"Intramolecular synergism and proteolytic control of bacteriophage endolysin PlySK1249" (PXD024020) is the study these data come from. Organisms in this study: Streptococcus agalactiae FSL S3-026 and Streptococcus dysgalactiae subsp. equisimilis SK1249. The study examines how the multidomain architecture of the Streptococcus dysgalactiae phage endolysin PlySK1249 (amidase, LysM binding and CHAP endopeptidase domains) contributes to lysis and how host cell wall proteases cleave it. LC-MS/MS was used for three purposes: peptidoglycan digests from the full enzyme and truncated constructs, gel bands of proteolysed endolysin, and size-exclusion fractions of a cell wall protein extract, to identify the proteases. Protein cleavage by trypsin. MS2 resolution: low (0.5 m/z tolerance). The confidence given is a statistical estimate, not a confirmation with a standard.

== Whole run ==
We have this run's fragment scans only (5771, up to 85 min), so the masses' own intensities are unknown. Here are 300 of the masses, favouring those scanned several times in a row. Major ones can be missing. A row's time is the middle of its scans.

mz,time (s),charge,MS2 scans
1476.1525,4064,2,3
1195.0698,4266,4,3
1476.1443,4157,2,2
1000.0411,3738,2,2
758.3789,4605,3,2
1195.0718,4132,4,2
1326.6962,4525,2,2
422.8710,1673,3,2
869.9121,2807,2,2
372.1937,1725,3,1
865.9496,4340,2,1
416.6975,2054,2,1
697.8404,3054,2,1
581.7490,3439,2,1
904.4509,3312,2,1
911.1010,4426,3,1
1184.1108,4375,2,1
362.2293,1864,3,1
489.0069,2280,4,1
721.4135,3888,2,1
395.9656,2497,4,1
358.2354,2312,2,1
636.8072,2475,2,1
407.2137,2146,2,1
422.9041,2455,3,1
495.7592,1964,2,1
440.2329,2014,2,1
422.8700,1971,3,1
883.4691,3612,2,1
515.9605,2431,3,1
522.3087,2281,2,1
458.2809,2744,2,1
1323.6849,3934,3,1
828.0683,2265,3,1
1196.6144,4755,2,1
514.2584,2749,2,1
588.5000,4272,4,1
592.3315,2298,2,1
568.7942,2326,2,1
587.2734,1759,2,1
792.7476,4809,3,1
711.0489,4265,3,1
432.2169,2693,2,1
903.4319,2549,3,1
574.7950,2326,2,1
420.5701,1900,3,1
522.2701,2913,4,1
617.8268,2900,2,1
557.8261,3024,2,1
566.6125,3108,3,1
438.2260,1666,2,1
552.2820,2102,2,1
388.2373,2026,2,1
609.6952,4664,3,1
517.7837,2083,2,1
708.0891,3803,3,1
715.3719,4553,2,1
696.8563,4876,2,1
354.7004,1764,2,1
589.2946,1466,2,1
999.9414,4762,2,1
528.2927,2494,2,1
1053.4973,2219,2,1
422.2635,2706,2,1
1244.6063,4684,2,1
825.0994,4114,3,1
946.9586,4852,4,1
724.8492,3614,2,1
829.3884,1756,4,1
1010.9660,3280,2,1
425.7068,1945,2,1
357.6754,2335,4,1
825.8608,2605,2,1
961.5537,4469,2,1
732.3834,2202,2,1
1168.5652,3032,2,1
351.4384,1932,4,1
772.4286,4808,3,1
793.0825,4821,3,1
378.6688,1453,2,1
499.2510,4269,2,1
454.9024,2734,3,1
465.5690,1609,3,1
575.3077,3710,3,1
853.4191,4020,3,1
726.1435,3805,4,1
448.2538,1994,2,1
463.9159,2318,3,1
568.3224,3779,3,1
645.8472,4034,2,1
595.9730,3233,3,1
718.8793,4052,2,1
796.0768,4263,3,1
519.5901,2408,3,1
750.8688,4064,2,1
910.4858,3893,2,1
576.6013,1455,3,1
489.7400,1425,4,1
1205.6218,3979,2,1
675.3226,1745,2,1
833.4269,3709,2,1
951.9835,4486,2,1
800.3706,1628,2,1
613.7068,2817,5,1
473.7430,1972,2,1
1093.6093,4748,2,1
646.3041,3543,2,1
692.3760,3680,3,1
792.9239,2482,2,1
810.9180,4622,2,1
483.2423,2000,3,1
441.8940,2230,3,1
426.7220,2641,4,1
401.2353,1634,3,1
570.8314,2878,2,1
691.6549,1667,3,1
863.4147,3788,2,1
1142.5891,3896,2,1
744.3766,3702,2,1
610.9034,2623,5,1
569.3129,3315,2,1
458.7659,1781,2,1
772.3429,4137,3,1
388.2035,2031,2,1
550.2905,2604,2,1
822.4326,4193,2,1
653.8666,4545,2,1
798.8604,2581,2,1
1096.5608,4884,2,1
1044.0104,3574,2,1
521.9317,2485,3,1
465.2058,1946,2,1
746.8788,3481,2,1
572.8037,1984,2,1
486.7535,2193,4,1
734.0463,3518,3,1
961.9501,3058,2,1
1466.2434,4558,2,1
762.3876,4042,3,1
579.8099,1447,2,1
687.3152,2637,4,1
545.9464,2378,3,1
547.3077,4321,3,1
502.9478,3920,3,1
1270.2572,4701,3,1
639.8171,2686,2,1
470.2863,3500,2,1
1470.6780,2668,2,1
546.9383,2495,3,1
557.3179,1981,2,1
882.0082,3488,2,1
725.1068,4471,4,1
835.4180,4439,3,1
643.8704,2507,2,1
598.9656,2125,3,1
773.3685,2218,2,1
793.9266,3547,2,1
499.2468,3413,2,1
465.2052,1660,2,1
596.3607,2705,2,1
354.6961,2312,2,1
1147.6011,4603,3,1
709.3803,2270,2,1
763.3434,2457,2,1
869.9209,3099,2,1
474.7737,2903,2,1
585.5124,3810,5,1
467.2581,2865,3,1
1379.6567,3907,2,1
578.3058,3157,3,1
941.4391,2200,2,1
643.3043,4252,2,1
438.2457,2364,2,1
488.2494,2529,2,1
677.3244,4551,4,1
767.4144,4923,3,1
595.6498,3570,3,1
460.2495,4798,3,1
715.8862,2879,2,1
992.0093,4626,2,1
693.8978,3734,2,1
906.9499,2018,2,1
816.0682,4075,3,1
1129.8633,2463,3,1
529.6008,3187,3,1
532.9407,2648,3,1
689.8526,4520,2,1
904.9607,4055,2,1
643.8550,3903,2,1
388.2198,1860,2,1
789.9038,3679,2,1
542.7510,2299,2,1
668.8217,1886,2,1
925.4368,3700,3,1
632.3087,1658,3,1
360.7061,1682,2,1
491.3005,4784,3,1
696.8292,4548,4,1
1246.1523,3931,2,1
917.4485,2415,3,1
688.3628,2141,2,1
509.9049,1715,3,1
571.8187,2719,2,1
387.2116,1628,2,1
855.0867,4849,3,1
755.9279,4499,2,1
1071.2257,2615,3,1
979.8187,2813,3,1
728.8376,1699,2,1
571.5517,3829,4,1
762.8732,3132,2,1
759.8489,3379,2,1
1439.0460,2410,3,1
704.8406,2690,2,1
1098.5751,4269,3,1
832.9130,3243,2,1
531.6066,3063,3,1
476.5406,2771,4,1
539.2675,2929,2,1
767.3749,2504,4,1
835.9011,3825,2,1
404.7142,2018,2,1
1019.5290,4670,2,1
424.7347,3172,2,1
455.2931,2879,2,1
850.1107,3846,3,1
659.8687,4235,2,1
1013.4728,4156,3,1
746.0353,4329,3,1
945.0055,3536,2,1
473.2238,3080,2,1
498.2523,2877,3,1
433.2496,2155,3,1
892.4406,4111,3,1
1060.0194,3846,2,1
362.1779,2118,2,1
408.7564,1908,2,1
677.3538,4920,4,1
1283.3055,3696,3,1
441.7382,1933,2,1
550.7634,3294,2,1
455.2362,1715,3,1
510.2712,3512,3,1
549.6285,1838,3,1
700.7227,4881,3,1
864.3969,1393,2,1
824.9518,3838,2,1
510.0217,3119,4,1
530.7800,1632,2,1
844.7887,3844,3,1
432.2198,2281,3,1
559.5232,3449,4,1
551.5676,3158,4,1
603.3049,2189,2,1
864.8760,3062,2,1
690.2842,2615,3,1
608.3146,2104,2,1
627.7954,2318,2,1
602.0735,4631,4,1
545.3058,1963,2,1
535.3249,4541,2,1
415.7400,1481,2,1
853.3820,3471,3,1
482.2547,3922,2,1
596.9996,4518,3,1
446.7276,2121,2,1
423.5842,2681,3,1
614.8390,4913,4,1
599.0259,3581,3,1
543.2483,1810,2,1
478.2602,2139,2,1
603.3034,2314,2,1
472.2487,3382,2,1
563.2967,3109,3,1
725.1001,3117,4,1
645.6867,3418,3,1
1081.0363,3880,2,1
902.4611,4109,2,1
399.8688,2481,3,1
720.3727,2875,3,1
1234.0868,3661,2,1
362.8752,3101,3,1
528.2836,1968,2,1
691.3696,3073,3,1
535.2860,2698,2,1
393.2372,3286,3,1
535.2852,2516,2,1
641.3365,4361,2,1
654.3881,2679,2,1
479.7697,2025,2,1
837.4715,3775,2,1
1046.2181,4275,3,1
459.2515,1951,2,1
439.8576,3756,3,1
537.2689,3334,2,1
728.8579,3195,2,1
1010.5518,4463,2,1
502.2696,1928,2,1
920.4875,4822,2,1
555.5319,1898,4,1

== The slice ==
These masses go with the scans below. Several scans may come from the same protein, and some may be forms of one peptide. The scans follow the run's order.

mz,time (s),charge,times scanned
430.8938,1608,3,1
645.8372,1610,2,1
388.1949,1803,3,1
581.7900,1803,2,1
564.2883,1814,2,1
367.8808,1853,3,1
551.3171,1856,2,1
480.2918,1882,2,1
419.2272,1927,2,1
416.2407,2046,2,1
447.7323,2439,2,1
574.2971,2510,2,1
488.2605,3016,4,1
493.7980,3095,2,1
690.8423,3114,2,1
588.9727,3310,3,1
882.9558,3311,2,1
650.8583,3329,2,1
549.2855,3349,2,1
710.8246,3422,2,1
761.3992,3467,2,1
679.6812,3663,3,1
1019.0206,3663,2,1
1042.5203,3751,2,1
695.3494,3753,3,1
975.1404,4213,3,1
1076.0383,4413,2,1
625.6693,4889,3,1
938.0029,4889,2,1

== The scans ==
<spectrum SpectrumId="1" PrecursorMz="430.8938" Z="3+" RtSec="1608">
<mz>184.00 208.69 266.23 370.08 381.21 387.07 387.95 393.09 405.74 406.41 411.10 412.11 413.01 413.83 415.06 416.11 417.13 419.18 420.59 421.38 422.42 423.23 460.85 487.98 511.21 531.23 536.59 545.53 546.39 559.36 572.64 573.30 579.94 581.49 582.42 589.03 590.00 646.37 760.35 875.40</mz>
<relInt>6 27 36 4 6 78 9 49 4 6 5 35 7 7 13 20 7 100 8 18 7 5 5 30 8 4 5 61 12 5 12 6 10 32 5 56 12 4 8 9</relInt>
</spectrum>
Proposed sequence: GGSDLSKDDIRK (prob. 0.99)
From: DUF1002 domain-containing protein (AX245_09200, A0A0E1EMR7)
Interpreted peaks: {"184.00": "b3-H2O", "208.69": "y3(2+)", "266.23": "y4(2+)", "393.09": "y10(3+)", "412.11": "y11(3+) or b5-H2O", "416.11": "y3", "417.13": "y3 M+1", "487.98": "y8(2+)", "531.23": "y4", "545.53": "y9(2+)", "572.64": "b11(2+)", "579.94": "y10-H2O(2+)", "589.03": "y10(2+)", "646.37": "y5", "760.35": "b8", "875.40": "b9"}

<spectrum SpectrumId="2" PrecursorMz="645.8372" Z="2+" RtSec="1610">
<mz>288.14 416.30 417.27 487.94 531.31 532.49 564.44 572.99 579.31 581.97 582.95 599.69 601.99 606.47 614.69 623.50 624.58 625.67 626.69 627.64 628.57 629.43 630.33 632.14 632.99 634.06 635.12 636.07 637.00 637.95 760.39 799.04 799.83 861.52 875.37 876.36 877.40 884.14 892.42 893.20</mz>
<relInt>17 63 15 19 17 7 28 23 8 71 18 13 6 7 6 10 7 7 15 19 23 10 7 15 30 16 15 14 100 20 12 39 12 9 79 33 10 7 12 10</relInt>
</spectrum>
The same neutral mass as scan 1, at another charge and at about the same time. Recurring here: scan 1's b8, b9, b11(2+), y3, y4 and y8(2+).
Proposed sequence: GGSDLSKDDIRK (prob. 0.90)
From: DUF1002 domain-containing protein (AX245_09200, A0A0E1EMR7)
Interpreted peaks: {"416.30": "y3", "417.27": "y3 M+1", "487.94": "y8(2+)", "531.31": "y4", "532.49": "y4 M+1", "572.99": "b11(2+)", "637.00": "precursor-H2O(2+)", "760.39": "b8", "861.52": "y7", "875.37": "b9", "876.36": "b9 M+1"}

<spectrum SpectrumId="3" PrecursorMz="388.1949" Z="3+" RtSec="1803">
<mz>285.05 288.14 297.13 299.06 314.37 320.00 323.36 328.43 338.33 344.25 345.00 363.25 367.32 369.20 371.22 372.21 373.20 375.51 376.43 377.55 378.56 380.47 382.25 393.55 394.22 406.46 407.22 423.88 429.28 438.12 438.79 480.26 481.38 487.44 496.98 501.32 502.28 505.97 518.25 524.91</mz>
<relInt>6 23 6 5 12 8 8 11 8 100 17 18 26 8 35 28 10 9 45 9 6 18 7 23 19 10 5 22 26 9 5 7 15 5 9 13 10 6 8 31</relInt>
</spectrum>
Compared with scan 1, this peptide measures about 128.10 Da lighter. Moved by the same mass, divided by the ion's charge: that scan's y3 to 288.14 (y2 here), y5 to 518.25 (y4 here), y8(2+) to 423.88 (y7(2+) here), y9(2+) to 481.38 (y8(2+) here), y10(2+) to 524.91 (y9(2+) here).
Proposed sequence: GGSDLSKDDIR (prob. 0.99)
From: DUF1002 domain-containing protein (AX245_09200, A0A0E1EMR7)
Interpreted peaks: {"288.14": "y2", "299.06": "b4-H2O", "323.36": "b7(2+)", "367.32": "y6(2+)", "423.88": "y7(2+)", "438.12": "b9(2+)", "481.38": "y8(2+)", "518.25": "y4", "524.91": "y9(2+)"}

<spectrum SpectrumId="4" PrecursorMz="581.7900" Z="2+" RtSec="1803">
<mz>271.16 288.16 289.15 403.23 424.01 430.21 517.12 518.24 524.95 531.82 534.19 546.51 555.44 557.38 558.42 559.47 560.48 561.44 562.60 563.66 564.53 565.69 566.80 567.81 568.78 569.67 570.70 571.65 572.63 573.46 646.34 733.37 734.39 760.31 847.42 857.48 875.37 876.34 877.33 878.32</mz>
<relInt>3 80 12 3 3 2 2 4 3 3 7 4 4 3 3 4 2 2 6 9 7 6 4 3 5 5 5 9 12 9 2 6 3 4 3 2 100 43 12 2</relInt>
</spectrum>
Relative to scan 1, this peptide measures about 128.09 Da lighter. Recurring here: that scan's b8 and b9. Moved by the same mass: that scan's y3 to 288.16 (y2 here), y4 to 403.23 (y3 here), y5 to 518.24 (y4 here).
Proposed sequence: GGSDLSKDDIR (prob. 0.99)
From: DUF1002 domain-containing protein (AX245_09200, A0A0E1EMR7)
Interpreted peaks: {"271.16": "y2-NH3", "288.16": "y2", "403.23": "y3", "430.21": "b5", "517.12": "b6", "518.24": "y4", "572.63": "precursor-H2O(2+)", "646.34": "y5", "733.37": "y6", "734.39": "y6 M+1", "760.31": "b8", "875.37": "b9", "876.34": "b9 M+1"}

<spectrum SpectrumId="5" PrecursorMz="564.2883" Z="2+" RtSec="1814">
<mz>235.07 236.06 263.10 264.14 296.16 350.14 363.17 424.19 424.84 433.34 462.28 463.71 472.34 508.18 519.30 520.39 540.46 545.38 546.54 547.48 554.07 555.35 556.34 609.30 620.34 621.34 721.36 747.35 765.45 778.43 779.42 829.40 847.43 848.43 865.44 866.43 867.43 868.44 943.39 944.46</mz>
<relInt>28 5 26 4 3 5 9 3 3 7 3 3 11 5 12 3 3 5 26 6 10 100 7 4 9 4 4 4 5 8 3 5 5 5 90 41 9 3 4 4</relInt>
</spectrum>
Proposed sequence: YVSGTTGVTSR (prob. 0.99)
From: Amino acid ABC transporter substrate-binding protein (QP229_06915, A0AAW6XZ85)
Interpreted peaks: {"235.07": "a2", "263.10": "b2", "350.14": "b3", "363.17": "y3", "433.34": "y9(2+)", "462.28": "y4", "508.18": "b5", "519.30": "y5", "520.39": "y5 M+1", "555.35": "precursor-H2O(2+)", "609.30": "b6", "620.34": "y6", "621.34": "y6 M+1", "721.36": "y7", "747.35": "b8-H2O", "765.45": "b8", "778.43": "y8", "779.42": "y8 M+1", "847.43": "y9-H2O", "865.44": "y9"}

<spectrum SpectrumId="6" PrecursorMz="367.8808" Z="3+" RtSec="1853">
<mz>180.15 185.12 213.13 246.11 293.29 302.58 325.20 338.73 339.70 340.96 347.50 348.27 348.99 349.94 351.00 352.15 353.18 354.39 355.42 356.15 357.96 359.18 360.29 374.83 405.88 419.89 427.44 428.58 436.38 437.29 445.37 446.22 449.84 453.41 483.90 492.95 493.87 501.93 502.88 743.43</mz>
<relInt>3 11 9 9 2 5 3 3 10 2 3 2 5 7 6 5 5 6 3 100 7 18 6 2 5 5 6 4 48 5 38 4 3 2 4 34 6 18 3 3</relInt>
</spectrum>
Proposed sequence: VLKEDGTLAR (prob. 0.99)
From: Amino acid ABC transporter substrate-binding protein (QP229_06915, A0AAW6XZ85)
Interpreted peaks: {"185.12": "a2", "213.13": "b2", "246.11": "y2", "293.29": "b5(2+)", "359.18": "y3", "360.29": "y3 M+1", "436.38": "y8-H2O(2+)", "445.37": "y8(2+)", "492.95": "y9-H2O(2+)", "501.93": "y9(2+)", "743.43": "b7"}

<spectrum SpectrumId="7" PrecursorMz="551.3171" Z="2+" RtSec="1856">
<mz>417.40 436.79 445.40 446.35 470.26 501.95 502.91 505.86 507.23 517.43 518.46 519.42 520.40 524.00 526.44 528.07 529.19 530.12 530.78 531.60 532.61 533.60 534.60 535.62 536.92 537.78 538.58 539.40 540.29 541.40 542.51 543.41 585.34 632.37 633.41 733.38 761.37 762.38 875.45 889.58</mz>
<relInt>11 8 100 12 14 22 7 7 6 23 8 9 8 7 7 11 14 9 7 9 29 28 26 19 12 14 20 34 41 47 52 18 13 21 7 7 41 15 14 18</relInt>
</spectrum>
Proposed sequence: VLKEDGTLAR (prob. 0.99)
From: Amino acid ABC transporter substrate-binding protein (QP229_06915, A0AAW6XZ85)
Interpreted peaks: {"445.40": "y8(2+)", "470.26": "b4", "501.95": "y9(2+)", "517.43": "y5", "518.46": "y5 M+1", "542.51": "precursor-H2O(2+)", "585.34": "b5", "632.37": "y6", "633.41": "y6 M+1", "761.37": "y7", "762.38": "y7 M+1", "889.58": "y8"}

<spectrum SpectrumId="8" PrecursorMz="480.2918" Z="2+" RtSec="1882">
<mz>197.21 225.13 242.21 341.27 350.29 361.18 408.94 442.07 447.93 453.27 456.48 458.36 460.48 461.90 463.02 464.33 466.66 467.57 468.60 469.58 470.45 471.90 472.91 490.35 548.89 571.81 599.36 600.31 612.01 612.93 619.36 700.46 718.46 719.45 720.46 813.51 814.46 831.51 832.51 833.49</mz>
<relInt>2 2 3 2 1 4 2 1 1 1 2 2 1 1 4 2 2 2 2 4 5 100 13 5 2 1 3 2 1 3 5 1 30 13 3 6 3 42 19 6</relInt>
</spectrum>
Proposed sequence: KIVEETLK (prob. 0.99)
From: DUF1002 domain-containing protein (AX245_09200, A0A0E1EMR7)
Interpreted peaks: {"361.18": "y3", "470.45": "b4", "490.35": "y4", "599.36": "b5", "619.36": "y5", "718.46": "y6", "719.45": "y6 M+1", "831.51": "y7", "832.51": "y7 M+1"}

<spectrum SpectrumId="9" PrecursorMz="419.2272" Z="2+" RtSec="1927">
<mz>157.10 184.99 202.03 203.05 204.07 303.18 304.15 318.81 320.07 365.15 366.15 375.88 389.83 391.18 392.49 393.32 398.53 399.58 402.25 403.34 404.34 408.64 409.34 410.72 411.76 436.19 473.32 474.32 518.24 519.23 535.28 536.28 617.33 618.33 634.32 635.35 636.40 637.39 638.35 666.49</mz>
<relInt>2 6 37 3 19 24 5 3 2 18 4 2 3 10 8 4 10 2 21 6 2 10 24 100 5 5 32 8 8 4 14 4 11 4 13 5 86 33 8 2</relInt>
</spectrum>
Proposed sequence: SNYAVVGK (prob. 0.99)
From: Amino acid ABC transporter substrate-binding protein (QP229_06915, A0AAW6XZ85)
Interpreted peaks: {"184.99": "b2-NH3", "202.03": "b2", "204.07": "y2", "303.18": "y3", "318.81": "y6(2+)", "365.15": "b3", "366.15": "b3 M+1", "375.88": "y7(2+)", "402.25": "y4", "403.34": "y4 M+1", "436.19": "b4", "473.32": "y5", "474.32": "y5 M+1", "518.24": "b5-NH3", "535.28": "b5", "536.28": "b5 M+1", "617.33": "b6-NH3", "634.32": "b6", "635.35": "b6 M+1", "636.40": "y6", "637.39": "y6 M+1"}

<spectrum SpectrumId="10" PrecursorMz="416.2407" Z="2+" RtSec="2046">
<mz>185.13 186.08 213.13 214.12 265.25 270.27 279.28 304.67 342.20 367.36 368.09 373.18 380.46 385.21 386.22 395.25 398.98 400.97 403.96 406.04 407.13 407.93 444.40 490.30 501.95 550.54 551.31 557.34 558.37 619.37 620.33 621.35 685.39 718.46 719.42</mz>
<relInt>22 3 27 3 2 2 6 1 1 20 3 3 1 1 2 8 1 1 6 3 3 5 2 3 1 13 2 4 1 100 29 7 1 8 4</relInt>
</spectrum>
Relative to scan 8, this peptide measures about 128.10 Da lighter. Recurring here: that scan's y4, y5 and y6.
Proposed sequence: IVEETLK (prob. 0.90)
From: DUF1002 domain-containing protein (AX245_09200, A0A0E1EMR7)
Interpreted peaks: {"185.13": "a2", "213.13": "b2", "490.30": "y4", "619.37": "y5", "620.33": "y5 M+1", "718.46": "y6", "719.42": "y6 M+1"}

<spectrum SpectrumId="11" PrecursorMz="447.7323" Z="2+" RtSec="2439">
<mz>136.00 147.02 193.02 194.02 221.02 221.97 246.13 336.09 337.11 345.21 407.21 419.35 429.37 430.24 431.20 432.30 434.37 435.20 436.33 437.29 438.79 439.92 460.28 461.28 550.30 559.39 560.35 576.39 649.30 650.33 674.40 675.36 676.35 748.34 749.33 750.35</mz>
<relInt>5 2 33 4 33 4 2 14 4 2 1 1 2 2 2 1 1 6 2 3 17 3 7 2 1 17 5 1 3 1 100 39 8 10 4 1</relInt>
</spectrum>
Proposed sequence: GYDVDVVK (prob. 0.99)
From: Amino acid ABC transporter substrate-binding protein (QP229_06915, A0AAW6XZ85)
Interpreted peaks: {"136.00": "imm. Y", "147.02": "y1", "193.02": "a2", "221.02": "b2", "246.13": "y2", "336.09": "b3", "345.21": "y3", "435.20": "b4", "438.79": "precursor-H2O(2+)", "460.28": "y4", "461.28": "y4 M+1", "559.39": "y5", "560.35": "y5 M+1", "649.30": "b6", "650.33": "b6 M+1", "674.40": "y6", "675.36": "y6 M+1", "748.34": "b7", "749.33": "b7 M+1"}

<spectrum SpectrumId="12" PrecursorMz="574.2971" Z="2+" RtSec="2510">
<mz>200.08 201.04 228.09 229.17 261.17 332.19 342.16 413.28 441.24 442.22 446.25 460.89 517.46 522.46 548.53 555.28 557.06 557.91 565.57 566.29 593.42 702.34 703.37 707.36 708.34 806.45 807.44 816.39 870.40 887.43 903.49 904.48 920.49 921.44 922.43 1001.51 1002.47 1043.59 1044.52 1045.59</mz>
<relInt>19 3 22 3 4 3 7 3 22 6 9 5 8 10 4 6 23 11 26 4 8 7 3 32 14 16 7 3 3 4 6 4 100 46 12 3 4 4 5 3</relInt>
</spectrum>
Proposed sequence: NINVNFNANK (prob. 0.99)
From: DUF1002 domain-containing protein (AX245_09200, A0A0E1EMR7)
Interpreted peaks: {"200.08": "a2", "228.09": "b2", "261.17": "y2", "332.19": "y3", "342.16": "b3", "413.28": "a4", "441.24": "b4", "442.22": "b4 M+1", "446.25": "y4", "460.89": "y8(2+)", "517.46": "y9(2+)", "555.28": "b5", "565.57": "precursor-H2O(2+)", "593.42": "y5", "702.34": "b6", "703.37": "b6 M+1", "707.36": "y6", "708.34": "y6 M+1", "806.45": "y7", "807.44": "y7 M+1", "816.39": "b7", "870.40": "b8-NH3", "887.43": "b8", "903.49": "y8-NH3", "904.48": "y8-NH3 M+1", "920.49": "y8", "921.44": "y8 M+1", "1001.51": "b9"}

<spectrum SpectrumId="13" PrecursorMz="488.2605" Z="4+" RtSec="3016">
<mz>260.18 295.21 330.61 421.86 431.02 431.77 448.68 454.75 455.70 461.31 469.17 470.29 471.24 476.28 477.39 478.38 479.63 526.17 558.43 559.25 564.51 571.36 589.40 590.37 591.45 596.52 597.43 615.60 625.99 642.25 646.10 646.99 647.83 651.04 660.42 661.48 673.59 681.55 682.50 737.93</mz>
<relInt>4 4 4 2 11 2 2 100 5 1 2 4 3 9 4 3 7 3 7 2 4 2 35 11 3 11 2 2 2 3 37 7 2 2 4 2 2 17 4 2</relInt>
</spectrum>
Proposed sequence: GKEGYDADKLNVALTDIK (prob. 0.90)
From: DUF1002 domain-containing protein (AX245_09200, A0A0E1EMR7)
Interpreted peaks: {"260.18": "y2", "431.02": "b12(3+)", "454.75": "b13(3+)", "476.28": "y4", "477.39": "y4 M+1", "571.36": "y5-H2O", "589.40": "y5", "590.37": "y5 M+1", "596.52": "b11(2+)", "615.60": "y11(2+)", "646.10": "b12(2+)", "651.04": "y12(2+)", "660.42": "y6", "661.48": "y6 M+1", "681.55": "b13(2+)"}

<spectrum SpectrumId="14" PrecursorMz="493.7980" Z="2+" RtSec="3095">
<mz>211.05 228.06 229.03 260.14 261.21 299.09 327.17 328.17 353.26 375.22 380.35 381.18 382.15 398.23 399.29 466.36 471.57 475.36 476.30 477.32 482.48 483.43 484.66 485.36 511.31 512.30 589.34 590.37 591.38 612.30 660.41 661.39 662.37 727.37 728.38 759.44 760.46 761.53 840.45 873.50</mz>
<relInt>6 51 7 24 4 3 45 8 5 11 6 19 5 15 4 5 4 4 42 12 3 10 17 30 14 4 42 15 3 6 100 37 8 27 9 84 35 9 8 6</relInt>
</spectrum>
Against scan 13, the neutral mass is about 963.43 Da lighter. The peaks in common include scan 13's y2, y4, y5 and y6.
Proposed sequence: LNVALTDIK (prob. 0.99)
From: DUF1002 domain-containing protein (AX245_09200, A0A0E1EMR7)
Interpreted peaks: {"211.05": "b2-NH3", "228.06": "b2", "260.14": "y2", "299.09": "a3", "327.17": "b3", "375.22": "y3", "381.18": "b4-NH3", "382.15": "b4-NH3 M+1", "398.23": "b4", "399.29": "b4 M+1", "476.30": "y4", "477.32": "y4 M+1", "484.66": "precursor-H2O(2+)", "511.31": "b5", "512.30": "b5 M+1", "589.34": "y5", "590.37": "y5 M+1", "612.30": "b6", "660.41": "y6", "661.39": "y6 M+1", "727.37": "b7", "728.38": "b7 M+1", "759.44": "y7", "760.46": "y7 M+1", "840.45": "b8", "873.50": "y8"}

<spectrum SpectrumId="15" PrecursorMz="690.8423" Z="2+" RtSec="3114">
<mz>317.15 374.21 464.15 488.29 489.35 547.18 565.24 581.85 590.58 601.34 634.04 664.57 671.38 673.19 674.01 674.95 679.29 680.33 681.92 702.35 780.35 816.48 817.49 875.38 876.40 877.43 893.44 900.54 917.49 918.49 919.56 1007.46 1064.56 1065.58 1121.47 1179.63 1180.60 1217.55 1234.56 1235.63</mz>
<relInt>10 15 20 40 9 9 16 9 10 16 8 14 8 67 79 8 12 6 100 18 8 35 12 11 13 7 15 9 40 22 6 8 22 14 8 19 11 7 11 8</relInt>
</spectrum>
Proposed sequence: NSDFTNTLNNLK (prob. 0.99)
From: DUF1002 domain-containing protein (AX245_09200, A0A0E1EMR7)
Interpreted peaks: {"317.15": "b3", "374.21": "y3", "464.15": "b4", "488.29": "y4", "489.35": "y4 M+1", "547.18": "b5-H2O", "565.24": "b5", "590.58": "y10(2+)", "601.34": "y5", "634.04": "y11(2+)", "679.29": "b6", "680.33": "b6 M+1", "681.92": "precursor-H2O(2+)", "702.35": "y6", "780.35": "b7", "816.48": "y7", "817.49": "y7 M+1", "875.38": "b8-H2O", "876.40": "b8-NH3", "877.43": "b8-NH3 M+1", "893.44": "b8", "900.54": "y8-NH3", "917.49": "y8", "918.49": "y8 M+1", "1007.46": "b9", "1064.56": "y9", "1065.58": "y9 M+1", "1121.47": "b10", "1179.63": "y10", "1180.60": "y10 M+1", "1217.55": "b11-NH3", "1234.56": "b11", "1235.63": "b11 M+1"}

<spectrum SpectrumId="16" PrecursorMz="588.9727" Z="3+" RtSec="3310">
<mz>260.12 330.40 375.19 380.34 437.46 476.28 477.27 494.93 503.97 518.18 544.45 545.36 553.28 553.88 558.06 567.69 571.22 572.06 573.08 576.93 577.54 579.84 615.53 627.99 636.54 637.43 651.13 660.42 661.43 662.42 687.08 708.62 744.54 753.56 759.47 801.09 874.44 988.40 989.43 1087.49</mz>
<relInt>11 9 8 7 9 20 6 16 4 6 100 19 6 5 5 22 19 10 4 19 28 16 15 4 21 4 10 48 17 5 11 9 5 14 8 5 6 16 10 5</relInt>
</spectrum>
Against scan 13, the neutral mass is about 185.12 Da lighter. The peaks in common include scan 13's y2, y4, y6 and y11(2+). Shifted by that mass, divided by the ion's charge: scan 13's b11(2+) to 503.97 (b9(2+) here), b12(2+) to 553.28 (b10(2+) here), y12(2+) to 558.06 (y10(2+) here).
Proposed sequence: EGYDADKLNVALTDIK (prob. 0.99)
From: DUF1002 domain-containing protein (AX245_09200, A0A0E1EMR7)
Interpreted peaks: {"260.12": "y2", "375.19": "y3", "380.34": "y7(2+)", "437.46": "y8(2+)", "476.28": "y4", "477.27": "y4 M+1", "494.93": "b9-H2O(2+)", "503.97": "b9(2+)", "518.18": "b5-H2O", "544.45": "b10-H2O(2+)", "553.28": "b10(2+)", "558.06": "y10(2+)", "579.84": "b11-H2O(2+)", "615.53": "y11(2+)", "636.54": "b12-H2O(2+)", "651.13": "b6 or y12(2+)", "660.42": "y6", "661.43": "y6 M+1", "687.08": "b13-H2O(2+)", "708.62": "y13(2+)", "744.54": "b14-H2O(2+)", "753.56": "b14(2+)", "759.47": "y7", "801.09": "b15-H2O(2+)", "874.44": "b8-H2O", "988.40": "b9-H2O", "989.43": "b9-H2O M+1", "1087.49": "b10-H2O"}

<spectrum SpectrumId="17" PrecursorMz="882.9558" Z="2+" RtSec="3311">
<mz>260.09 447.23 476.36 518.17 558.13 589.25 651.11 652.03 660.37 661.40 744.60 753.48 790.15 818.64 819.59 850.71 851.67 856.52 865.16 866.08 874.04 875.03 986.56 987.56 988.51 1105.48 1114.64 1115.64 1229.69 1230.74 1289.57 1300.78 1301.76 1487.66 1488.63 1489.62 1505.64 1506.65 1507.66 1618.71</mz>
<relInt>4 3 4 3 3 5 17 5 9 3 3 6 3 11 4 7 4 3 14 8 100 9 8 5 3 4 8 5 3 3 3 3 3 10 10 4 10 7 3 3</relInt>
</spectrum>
Same neutral mass as scan 16, at another charge and at about the same time. The peaks in common include that scan's b14(2+), y2, y4 and y6.
Proposed sequence: EGYDADKLNVALTDIK (prob. 0.99)
From: DUF1002 domain-containing protein (AX245_09200, A0A0E1EMR7)
Interpreted peaks: {"260.09": "y2", "447.23": "b4-H2O", "476.36": "y4", "518.17": "b5-H2O", "589.25": "y5", "651.11": "b6", "652.03": "b6 M+1", "660.37": "y6", "661.40": "y6 M+1", "753.48": "b14(2+)", "790.15": "y14(2+)", "818.64": "y15(2+)", "856.52": "y8-NH3", "874.04": "precursor-H2O(2+)", "986.56": "y9", "987.56": "y9 M+1", "1105.48": "b10", "1114.64": "y10", "1115.64": "y10 M+1", "1229.69": "y11", "1230.74": "y11 M+1", "1289.57": "b12", "1300.78": "y12", "1301.76": "y12 M+1", "1487.66": "b14-H2O", "1505.64": "b14", "1506.65": "b14 M+1", "1618.71": "b15"}

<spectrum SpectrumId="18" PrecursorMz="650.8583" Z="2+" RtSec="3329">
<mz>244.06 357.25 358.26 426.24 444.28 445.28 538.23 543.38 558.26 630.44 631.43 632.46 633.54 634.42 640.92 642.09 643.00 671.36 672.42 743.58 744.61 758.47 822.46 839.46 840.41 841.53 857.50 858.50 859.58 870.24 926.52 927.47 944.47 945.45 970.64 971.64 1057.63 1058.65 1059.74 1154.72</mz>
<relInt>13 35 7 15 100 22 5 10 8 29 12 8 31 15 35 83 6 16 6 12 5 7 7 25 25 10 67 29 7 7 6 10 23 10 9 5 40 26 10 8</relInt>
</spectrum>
Proposed sequence: DQSLNLSVSPLK (prob. 0.99)
From: Amino acid ABC transporter substrate-binding protein (QP229_06915, A0AAW6XZ85)
Interpreted peaks: {"244.06": "b2", "357.25": "y3", "358.26": "y3 M+1", "426.24": "b4-H2O or y4-H2O", "444.28": "y4", "445.28": "y4 M+1", "543.38": "y5", "558.26": "b5", "630.44": "y6", "631.43": "y6 M+1", "642.09": "precursor-H2O(2+)", "671.36": "b6", "672.42": "b6 M+1", "743.58": "y7", "744.61": "y7 M+1", "758.47": "b7", "839.46": "b8-H2O", "840.41": "b8-NH3", "841.53": "b8-NH3 M+1", "857.50": "y8", "858.50": "y8 M+1", "926.52": "b9-H2O", "927.47": "b9-NH3", "944.47": "b9", "945.45": "b9 M+1", "970.64": "y9", "971.64": "y9 M+1", "1057.63": "y10", "1058.65": "y10 M+1", "1154.72": "b11"}

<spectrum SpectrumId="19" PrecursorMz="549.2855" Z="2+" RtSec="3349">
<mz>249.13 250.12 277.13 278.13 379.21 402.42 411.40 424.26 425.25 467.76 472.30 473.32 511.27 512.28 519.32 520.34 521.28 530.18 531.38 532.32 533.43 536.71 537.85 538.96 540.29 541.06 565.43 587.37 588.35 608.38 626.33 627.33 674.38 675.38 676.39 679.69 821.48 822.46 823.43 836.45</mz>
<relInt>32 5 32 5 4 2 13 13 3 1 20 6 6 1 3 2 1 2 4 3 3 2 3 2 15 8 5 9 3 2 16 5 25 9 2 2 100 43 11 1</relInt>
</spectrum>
Proposed sequence: YLFSDPISR (prob. 0.99)
From: a variant or close relative of Amino acid ABC transporter substrate-binding protein (QP229_06915, A0AAW6XZ85)
Interpreted peaks: {"249.13": "a2", "277.13": "b2", "411.40": "y7(2+)", "424.26": "b3", "425.25": "b3 M+1", "472.30": "y4", "473.32": "y4 M+1", "511.27": "b4", "512.28": "b4 M+1", "540.29": "precursor-H2O(2+)", "587.37": "y5", "588.35": "y5 M+1", "626.33": "b5", "627.33": "b5 M+1", "674.38": "y6", "675.38": "y6 M+1", "821.48": "y7", "822.46": "y7 M+1", "836.45": "b7"}

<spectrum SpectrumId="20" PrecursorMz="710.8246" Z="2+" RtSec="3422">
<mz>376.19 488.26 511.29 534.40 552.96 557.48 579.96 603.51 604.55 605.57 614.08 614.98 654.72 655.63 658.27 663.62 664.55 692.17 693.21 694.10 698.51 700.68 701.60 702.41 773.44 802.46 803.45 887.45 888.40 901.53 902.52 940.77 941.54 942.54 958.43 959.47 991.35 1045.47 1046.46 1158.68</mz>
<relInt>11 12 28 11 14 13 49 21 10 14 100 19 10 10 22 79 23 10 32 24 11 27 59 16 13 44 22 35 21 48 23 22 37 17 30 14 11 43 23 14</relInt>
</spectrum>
Proposed sequence: FDLSANDFSYNK (prob. 0.99)
From: Amino acid ABC transporter substrate-binding protein (QP229_06915, A0AAW6XZ85)
Interpreted peaks: {"376.19": "b3", "511.29": "y4", "534.40": "b5", "579.96": "y10(2+)", "658.27": "y5", "701.60": "precursor-H2O(2+)", "773.44": "y6", "887.45": "y7", "888.40": "y7 M+1", "958.43": "y8", "959.47": "y8 M+1", "1045.47": "y9", "1046.46": "y9 M+1", "1158.68": "y10"}

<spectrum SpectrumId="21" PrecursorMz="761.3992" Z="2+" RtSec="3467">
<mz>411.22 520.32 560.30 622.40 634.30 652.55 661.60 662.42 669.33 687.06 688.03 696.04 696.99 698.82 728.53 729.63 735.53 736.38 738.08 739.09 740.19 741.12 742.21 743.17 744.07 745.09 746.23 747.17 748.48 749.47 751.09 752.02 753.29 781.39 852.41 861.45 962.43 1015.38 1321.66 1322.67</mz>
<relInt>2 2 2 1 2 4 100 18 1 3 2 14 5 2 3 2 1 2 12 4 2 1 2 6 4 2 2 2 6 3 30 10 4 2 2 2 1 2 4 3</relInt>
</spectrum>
Proposed sequence: TVPFDTISTGIDAGK (prob. 0.90)
From: Amino acid ABC transporter substrate-binding protein (QP229_06915, A0AAW6XZ85)
Interpreted peaks: {"652.55": "y13-H2O(2+)", "748.48": "y8", "749.47": "y8 M+1", "1321.66": "y13", "1322.67": "y13 M+1"}

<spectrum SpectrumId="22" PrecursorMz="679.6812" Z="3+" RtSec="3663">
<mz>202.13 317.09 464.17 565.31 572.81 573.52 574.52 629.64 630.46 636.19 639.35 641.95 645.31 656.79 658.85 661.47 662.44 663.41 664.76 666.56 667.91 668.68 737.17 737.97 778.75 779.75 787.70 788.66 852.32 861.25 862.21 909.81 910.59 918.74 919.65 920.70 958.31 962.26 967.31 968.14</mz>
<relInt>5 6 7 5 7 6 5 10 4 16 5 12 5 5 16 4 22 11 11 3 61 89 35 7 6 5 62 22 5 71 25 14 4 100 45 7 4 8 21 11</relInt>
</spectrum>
Compared with scan 15, this peptide measures about 656.35 Da heavier. Shared peaks include that scan's b3, b4 and b5. Moved by the same mass, divided by the ion's charge: scan 15's y10(2+) to 918.74 (y16(2+) here), y11(2+) to 962.26 (y17(2+) here).
Proposed sequence: NSDFTNTLNNLKDNIVSK (prob. 0.90)
From: DUF1002 domain-containing protein (AX245_09200, A0A0E1EMR7)
Interpreted peaks: {"202.13": "b2", "317.09": "b3", "464.17": "b4", "565.31": "b5", "572.81": "y10(2+)", "629.64": "y11(2+)", "641.95": "y17(3+)", "737.17": "y13(2+)", "787.70": "y14(2+)", "861.25": "y15(2+)", "909.81": "y16-H2O(2+) or y16-NH3(2+)", "918.74": "y16(2+)", "962.26": "y17(2+)"}

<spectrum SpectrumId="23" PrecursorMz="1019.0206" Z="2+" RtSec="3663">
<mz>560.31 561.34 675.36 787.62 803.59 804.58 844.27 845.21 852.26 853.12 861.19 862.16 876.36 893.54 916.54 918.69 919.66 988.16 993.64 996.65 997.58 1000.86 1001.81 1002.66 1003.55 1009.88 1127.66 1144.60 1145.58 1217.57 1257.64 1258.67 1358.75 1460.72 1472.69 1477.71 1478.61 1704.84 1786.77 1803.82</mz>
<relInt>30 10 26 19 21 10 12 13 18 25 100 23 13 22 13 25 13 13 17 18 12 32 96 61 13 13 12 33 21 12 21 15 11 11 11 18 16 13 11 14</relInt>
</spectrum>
The same neutral mass as scan 22, at another charge and at about the same time. Recurring here: that scan's y14(2+), y15(2+) and y16(2+).
Proposed sequence: NSDFTNTLNNLKDNIVSK (prob. 0.99)
From: DUF1002 domain-containing protein (AX245_09200, A0A0E1EMR7)
Interpreted peaks: {"560.31": "y5", "561.34": "y5 M+1", "675.36": "y6", "787.62": "y14(2+)", "803.59": "y7", "804.58": "y7 M+1", "853.12": "b15(2+)", "861.19": "y15(2+)", "876.36": "b8-NH3", "893.54": "b8 or b16-H2O(2+)", "916.54": "y8", "918.69": "y16(2+)", "1009.88": "precursor-H2O(2+)", "1127.66": "y10-NH3", "1144.60": "y10", "1145.58": "y10 M+1", "1217.57": "b11-NH3", "1257.64": "y11", "1258.67": "y11 M+1", "1358.75": "y12", "1460.72": "b13-NH3", "1472.69": "y13", "1477.71": "b13", "1478.61": "b13 M+1", "1704.84": "b15", "1786.77": "b16-NH3", "1803.82": "b16"}

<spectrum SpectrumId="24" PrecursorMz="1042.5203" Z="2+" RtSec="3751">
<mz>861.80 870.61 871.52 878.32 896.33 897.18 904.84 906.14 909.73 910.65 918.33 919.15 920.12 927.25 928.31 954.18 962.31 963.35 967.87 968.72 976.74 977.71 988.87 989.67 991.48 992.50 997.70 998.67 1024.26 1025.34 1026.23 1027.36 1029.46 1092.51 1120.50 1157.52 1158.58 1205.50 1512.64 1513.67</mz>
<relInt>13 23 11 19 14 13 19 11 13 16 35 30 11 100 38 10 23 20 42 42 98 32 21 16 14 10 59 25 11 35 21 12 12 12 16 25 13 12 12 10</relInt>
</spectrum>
Proposed sequence: unidentified

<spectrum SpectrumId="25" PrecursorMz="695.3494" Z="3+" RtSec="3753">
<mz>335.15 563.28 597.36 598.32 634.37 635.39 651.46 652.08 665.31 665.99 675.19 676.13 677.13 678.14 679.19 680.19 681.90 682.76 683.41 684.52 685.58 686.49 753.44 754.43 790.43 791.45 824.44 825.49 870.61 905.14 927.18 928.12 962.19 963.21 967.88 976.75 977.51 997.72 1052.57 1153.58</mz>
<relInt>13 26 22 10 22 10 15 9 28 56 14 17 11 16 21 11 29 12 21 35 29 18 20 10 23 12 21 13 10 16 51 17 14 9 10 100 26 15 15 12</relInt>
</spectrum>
Proposed sequence: no confident match

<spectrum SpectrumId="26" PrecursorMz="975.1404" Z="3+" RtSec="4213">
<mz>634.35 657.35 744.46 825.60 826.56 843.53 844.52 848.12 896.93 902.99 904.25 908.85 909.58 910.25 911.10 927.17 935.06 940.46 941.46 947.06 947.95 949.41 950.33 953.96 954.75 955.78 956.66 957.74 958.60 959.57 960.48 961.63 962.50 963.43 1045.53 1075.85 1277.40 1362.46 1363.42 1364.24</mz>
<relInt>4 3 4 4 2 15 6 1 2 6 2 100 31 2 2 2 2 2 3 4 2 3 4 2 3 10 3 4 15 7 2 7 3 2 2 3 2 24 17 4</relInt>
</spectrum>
Proposed sequence: TVPFDTISTGIDAGKFDLSANDFSYNK (prob. 0.60)
From: Amino acid ABC transporter substrate-binding protein (QP229_06915, A0AAW6XZ85), if the peptide is right
Interpreted peaks: {"843.53": "b8-H2O", "844.52": "b8-H2O M+1", "908.85": "y25(3+)", "958.60": "y8", "959.57": "y8 M+1", "1362.46": "y25(2+)"}

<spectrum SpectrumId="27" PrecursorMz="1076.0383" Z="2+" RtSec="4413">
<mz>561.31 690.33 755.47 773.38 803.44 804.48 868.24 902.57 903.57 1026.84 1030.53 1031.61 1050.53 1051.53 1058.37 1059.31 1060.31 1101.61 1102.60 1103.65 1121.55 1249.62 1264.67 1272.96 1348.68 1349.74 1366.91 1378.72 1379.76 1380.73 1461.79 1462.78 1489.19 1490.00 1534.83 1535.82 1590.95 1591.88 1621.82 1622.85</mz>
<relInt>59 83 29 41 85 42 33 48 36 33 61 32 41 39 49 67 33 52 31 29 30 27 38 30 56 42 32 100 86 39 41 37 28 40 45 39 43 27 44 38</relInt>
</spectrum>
Proposed sequence: STEVLSGVNYAQVLENWNK (prob. 0.99)
From: Amino acid ABC transporter substrate-binding protein (QP229_06915, A0AAW6XZ85)
Interpreted peaks: {"561.31": "y4", "690.33": "y5", "755.47": "b8-H2O", "773.38": "b8", "803.44": "y6", "804.48": "y6 M+1", "868.24": "y15(2+)", "902.57": "y7", "1030.53": "y8", "1031.61": "y8 M+1", "1050.53": "b10", "1101.61": "y9", "1102.60": "y9 M+1", "1121.55": "b11", "1249.62": "b12", "1264.67": "y10", "1348.68": "b13", "1349.74": "b13 M+1", "1378.72": "y11", "1379.76": "y11 M+1", "1461.79": "b14", "1462.78": "b14 M+1", "1534.83": "y13", "1535.82": "y13 M+1", "1590.95": "b15", "1591.88": "b15 M+1", "1621.82": "y14", "1622.85": "y14 M+1"}

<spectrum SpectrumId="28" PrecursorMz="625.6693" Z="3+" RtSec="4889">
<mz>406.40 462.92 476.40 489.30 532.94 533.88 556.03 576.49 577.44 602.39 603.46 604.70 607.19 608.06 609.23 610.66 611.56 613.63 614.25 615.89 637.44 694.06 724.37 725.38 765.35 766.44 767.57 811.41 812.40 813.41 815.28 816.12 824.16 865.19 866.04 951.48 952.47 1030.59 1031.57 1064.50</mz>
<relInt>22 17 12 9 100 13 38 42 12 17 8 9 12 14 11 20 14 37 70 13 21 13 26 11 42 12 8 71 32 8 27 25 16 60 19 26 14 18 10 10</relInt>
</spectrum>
Proposed sequence: IDFILYDAISSDYIVK (prob. 0.99)
From: Amino acid ABC transporter substrate-binding protein (QP229_06915, A0AAW6XZ85)
Interpreted peaks: {"406.40": "y7(2+)", "462.92": "y8(2+)", "476.40": "b8(2+)", "489.30": "b4", "532.94": "b9(2+)", "556.03": "y10(2+)", "576.49": "b10(2+)", "602.39": "b5", "603.46": "b5 M+1", "637.44": "y5 or y11(2+)", "694.06": "y12(2+)", "724.37": "y6", "725.38": "y6 M+1", "765.35": "b6", "766.44": "b6 M+1", "811.41": "y7", "812.40": "y7 M+1", "824.16": "y14(2+)", "865.19": "b15(2+)", "951.48": "b8", "952.47": "b8 M+1", "1064.50": "b9"}

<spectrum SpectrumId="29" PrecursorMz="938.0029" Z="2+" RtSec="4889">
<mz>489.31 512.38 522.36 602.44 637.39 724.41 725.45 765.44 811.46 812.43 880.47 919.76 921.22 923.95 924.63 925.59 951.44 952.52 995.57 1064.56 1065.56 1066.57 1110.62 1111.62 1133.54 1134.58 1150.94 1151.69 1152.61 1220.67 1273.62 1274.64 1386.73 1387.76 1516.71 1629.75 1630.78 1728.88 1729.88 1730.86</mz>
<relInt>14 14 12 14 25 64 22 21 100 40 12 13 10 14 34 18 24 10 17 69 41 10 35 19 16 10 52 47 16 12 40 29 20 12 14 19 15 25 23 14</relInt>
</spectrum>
The same neutral mass as scan 28, in a different charge state and at about the same time. Shared peaks include that scan's b4, b5, b6, b8, b9, y6 and y7.
Proposed sequence: IDFILYDAISSDYIVK (prob. 0.90)
From: Amino acid ABC transporter substrate-binding protein (QP229_06915, A0AAW6XZ85)
Interpreted peaks: {"489.31": "b4", "522.36": "y4", "602.44": "b5", "637.39": "y5", "724.41": "y6", "725.45": "y6 M+1", "765.44": "b6", "811.46": "y7", "812.43": "y7 M+1", "880.47": "b7", "924.63": "y8", "925.59": "y8 M+1", "951.44": "b8", "952.52": "b8 M+1", "995.57": "y9", "1064.56": "b9", "1065.56": "b9 M+1", "1110.62": "y10", "1111.62": "y10 M+1", "1133.54": "b10-H2O", "1134.58": "b10-H2O M+1", "1220.67": "b11-H2O", "1273.62": "y11", "1274.64": "y11 M+1", "1386.73": "y12", "1387.76": "y12 M+1", "1516.71": "b13", "1629.75": "b14", "1630.78": "b14 M+1", "1728.88": "b15", "1729.88": "b15 M+1"}

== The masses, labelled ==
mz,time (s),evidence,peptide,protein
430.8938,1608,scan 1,GGSDLSKDDIRK,DUF1002 domain-containing protein (A0A0E1EMR7)
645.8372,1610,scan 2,GGSDLSKDDIRK,DUF1002 domain-containing protein (A0A0E1EMR7)
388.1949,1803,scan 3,GGSDLSKDDIR,DUF1002 domain-containing protein (A0A0E1EMR7)
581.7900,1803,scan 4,GGSDLSKDDIR,DUF1002 domain-containing protein (A0A0E1EMR7)
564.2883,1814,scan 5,YVSGTTGVTSR,Amino acid ABC transporter substrate-binding protein (A0AAW6XZ85)
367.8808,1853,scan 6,VLKEDGTLAR,Amino acid ABC transporter substrate-binding protein (A0AAW6XZ85)
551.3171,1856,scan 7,VLKEDGTLAR,Amino acid ABC transporter substrate-binding protein (A0AAW6XZ85)
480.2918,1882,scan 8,KIVEETLK,DUF1002 domain-containing protein (A0A0E1EMR7)
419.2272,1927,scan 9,SNYAVVGK,Amino acid ABC transporter substrate-binding protein (A0AAW6XZ85)
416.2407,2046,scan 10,IVEETLK,DUF1002 domain-containing protein (A0A0E1EMR7)
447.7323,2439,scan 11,GYDVDVVK,Amino acid ABC transporter substrate-binding protein (A0AAW6XZ85)
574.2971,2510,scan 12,NINVNFNANK,DUF1002 domain-containing protein (A0A0E1EMR7)
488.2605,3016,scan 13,GKEGYDADKLNVALTDIK,DUF1002 domain-containing protein (A0A0E1EMR7)
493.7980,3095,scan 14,LNVALTDIK,DUF1002 domain-containing protein (A0A0E1EMR7)
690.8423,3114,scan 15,NSDFTNTLNNLK,DUF1002 domain-containing protein (A0A0E1EMR7)
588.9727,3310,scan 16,EGYDADKLNVALTDIK,DUF1002 domain-containing protein (A0A0E1EMR7)
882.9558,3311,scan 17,EGYDADKLNVALTDIK,DUF1002 domain-containing protein (A0A0E1EMR7)
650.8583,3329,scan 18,DQSLNLSVSPLK,Amino acid ABC transporter substrate-binding protein (A0AAW6XZ85)
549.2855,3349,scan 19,YLFSDPISR,a variant or close relative of Amino acid ABC transporter substrate-binding protein (A0AAW6XZ85)
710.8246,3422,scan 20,FDLSANDFSYNK,Amino acid ABC transporter substrate-binding protein (A0AAW6XZ85)
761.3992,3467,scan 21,TVPFDTISTGIDAGK,Amino acid ABC transporter substrate-binding protein (A0AAW6XZ85)
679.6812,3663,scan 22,NSDFTNTLNNLKDNIVSK,DUF1002 domain-containing protein (A0A0E1EMR7)
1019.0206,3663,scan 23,NSDFTNTLNNLKDNIVSK,DUF1002 domain-containing protein (A0A0E1EMR7)
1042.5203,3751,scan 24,unlabelled,-
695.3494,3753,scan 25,unlabelled,-
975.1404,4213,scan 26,TVPFDTISTGIDAGKFDLSANDFSYNK (uncertain),"Amino acid ABC transporter substrate-binding protein (A0AAW6XZ85), if the peptide is right"
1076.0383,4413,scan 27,STEVLSGVNYAQVLENWNK,Amino acid ABC transporter substrate-binding protein (A0AAW6XZ85)
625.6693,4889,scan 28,IDFILYDAISSDYIVK,Amino acid ABC transporter substrate-binding protein (A0AAW6XZ85)
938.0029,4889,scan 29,IDFILYDAISSDYIVK,Amino acid ABC transporter substrate-binding protein (A0AAW6XZ85)

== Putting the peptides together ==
- Scans 1, 2, 3, 4, 8, 10, 12, 13, 14, 15, 16, 17, 22 and 23: 10 peptides of DUF1002 domain-containing protein (AX245_09200, A0A0E1EMR7). These scans cover residues 190-207, 213-231, 262-279 and 286-295 of its 320 residues.
- Scans 5, 6, 7, 9, 11, 18, 19, 20, 21, 27, 28 and 29: 10 peptides of Amino acid ABC transporter substrate-binding protein (QP229_06915, A0AAW6XZ85) or of its close relatives. Scan 26 may belong here too.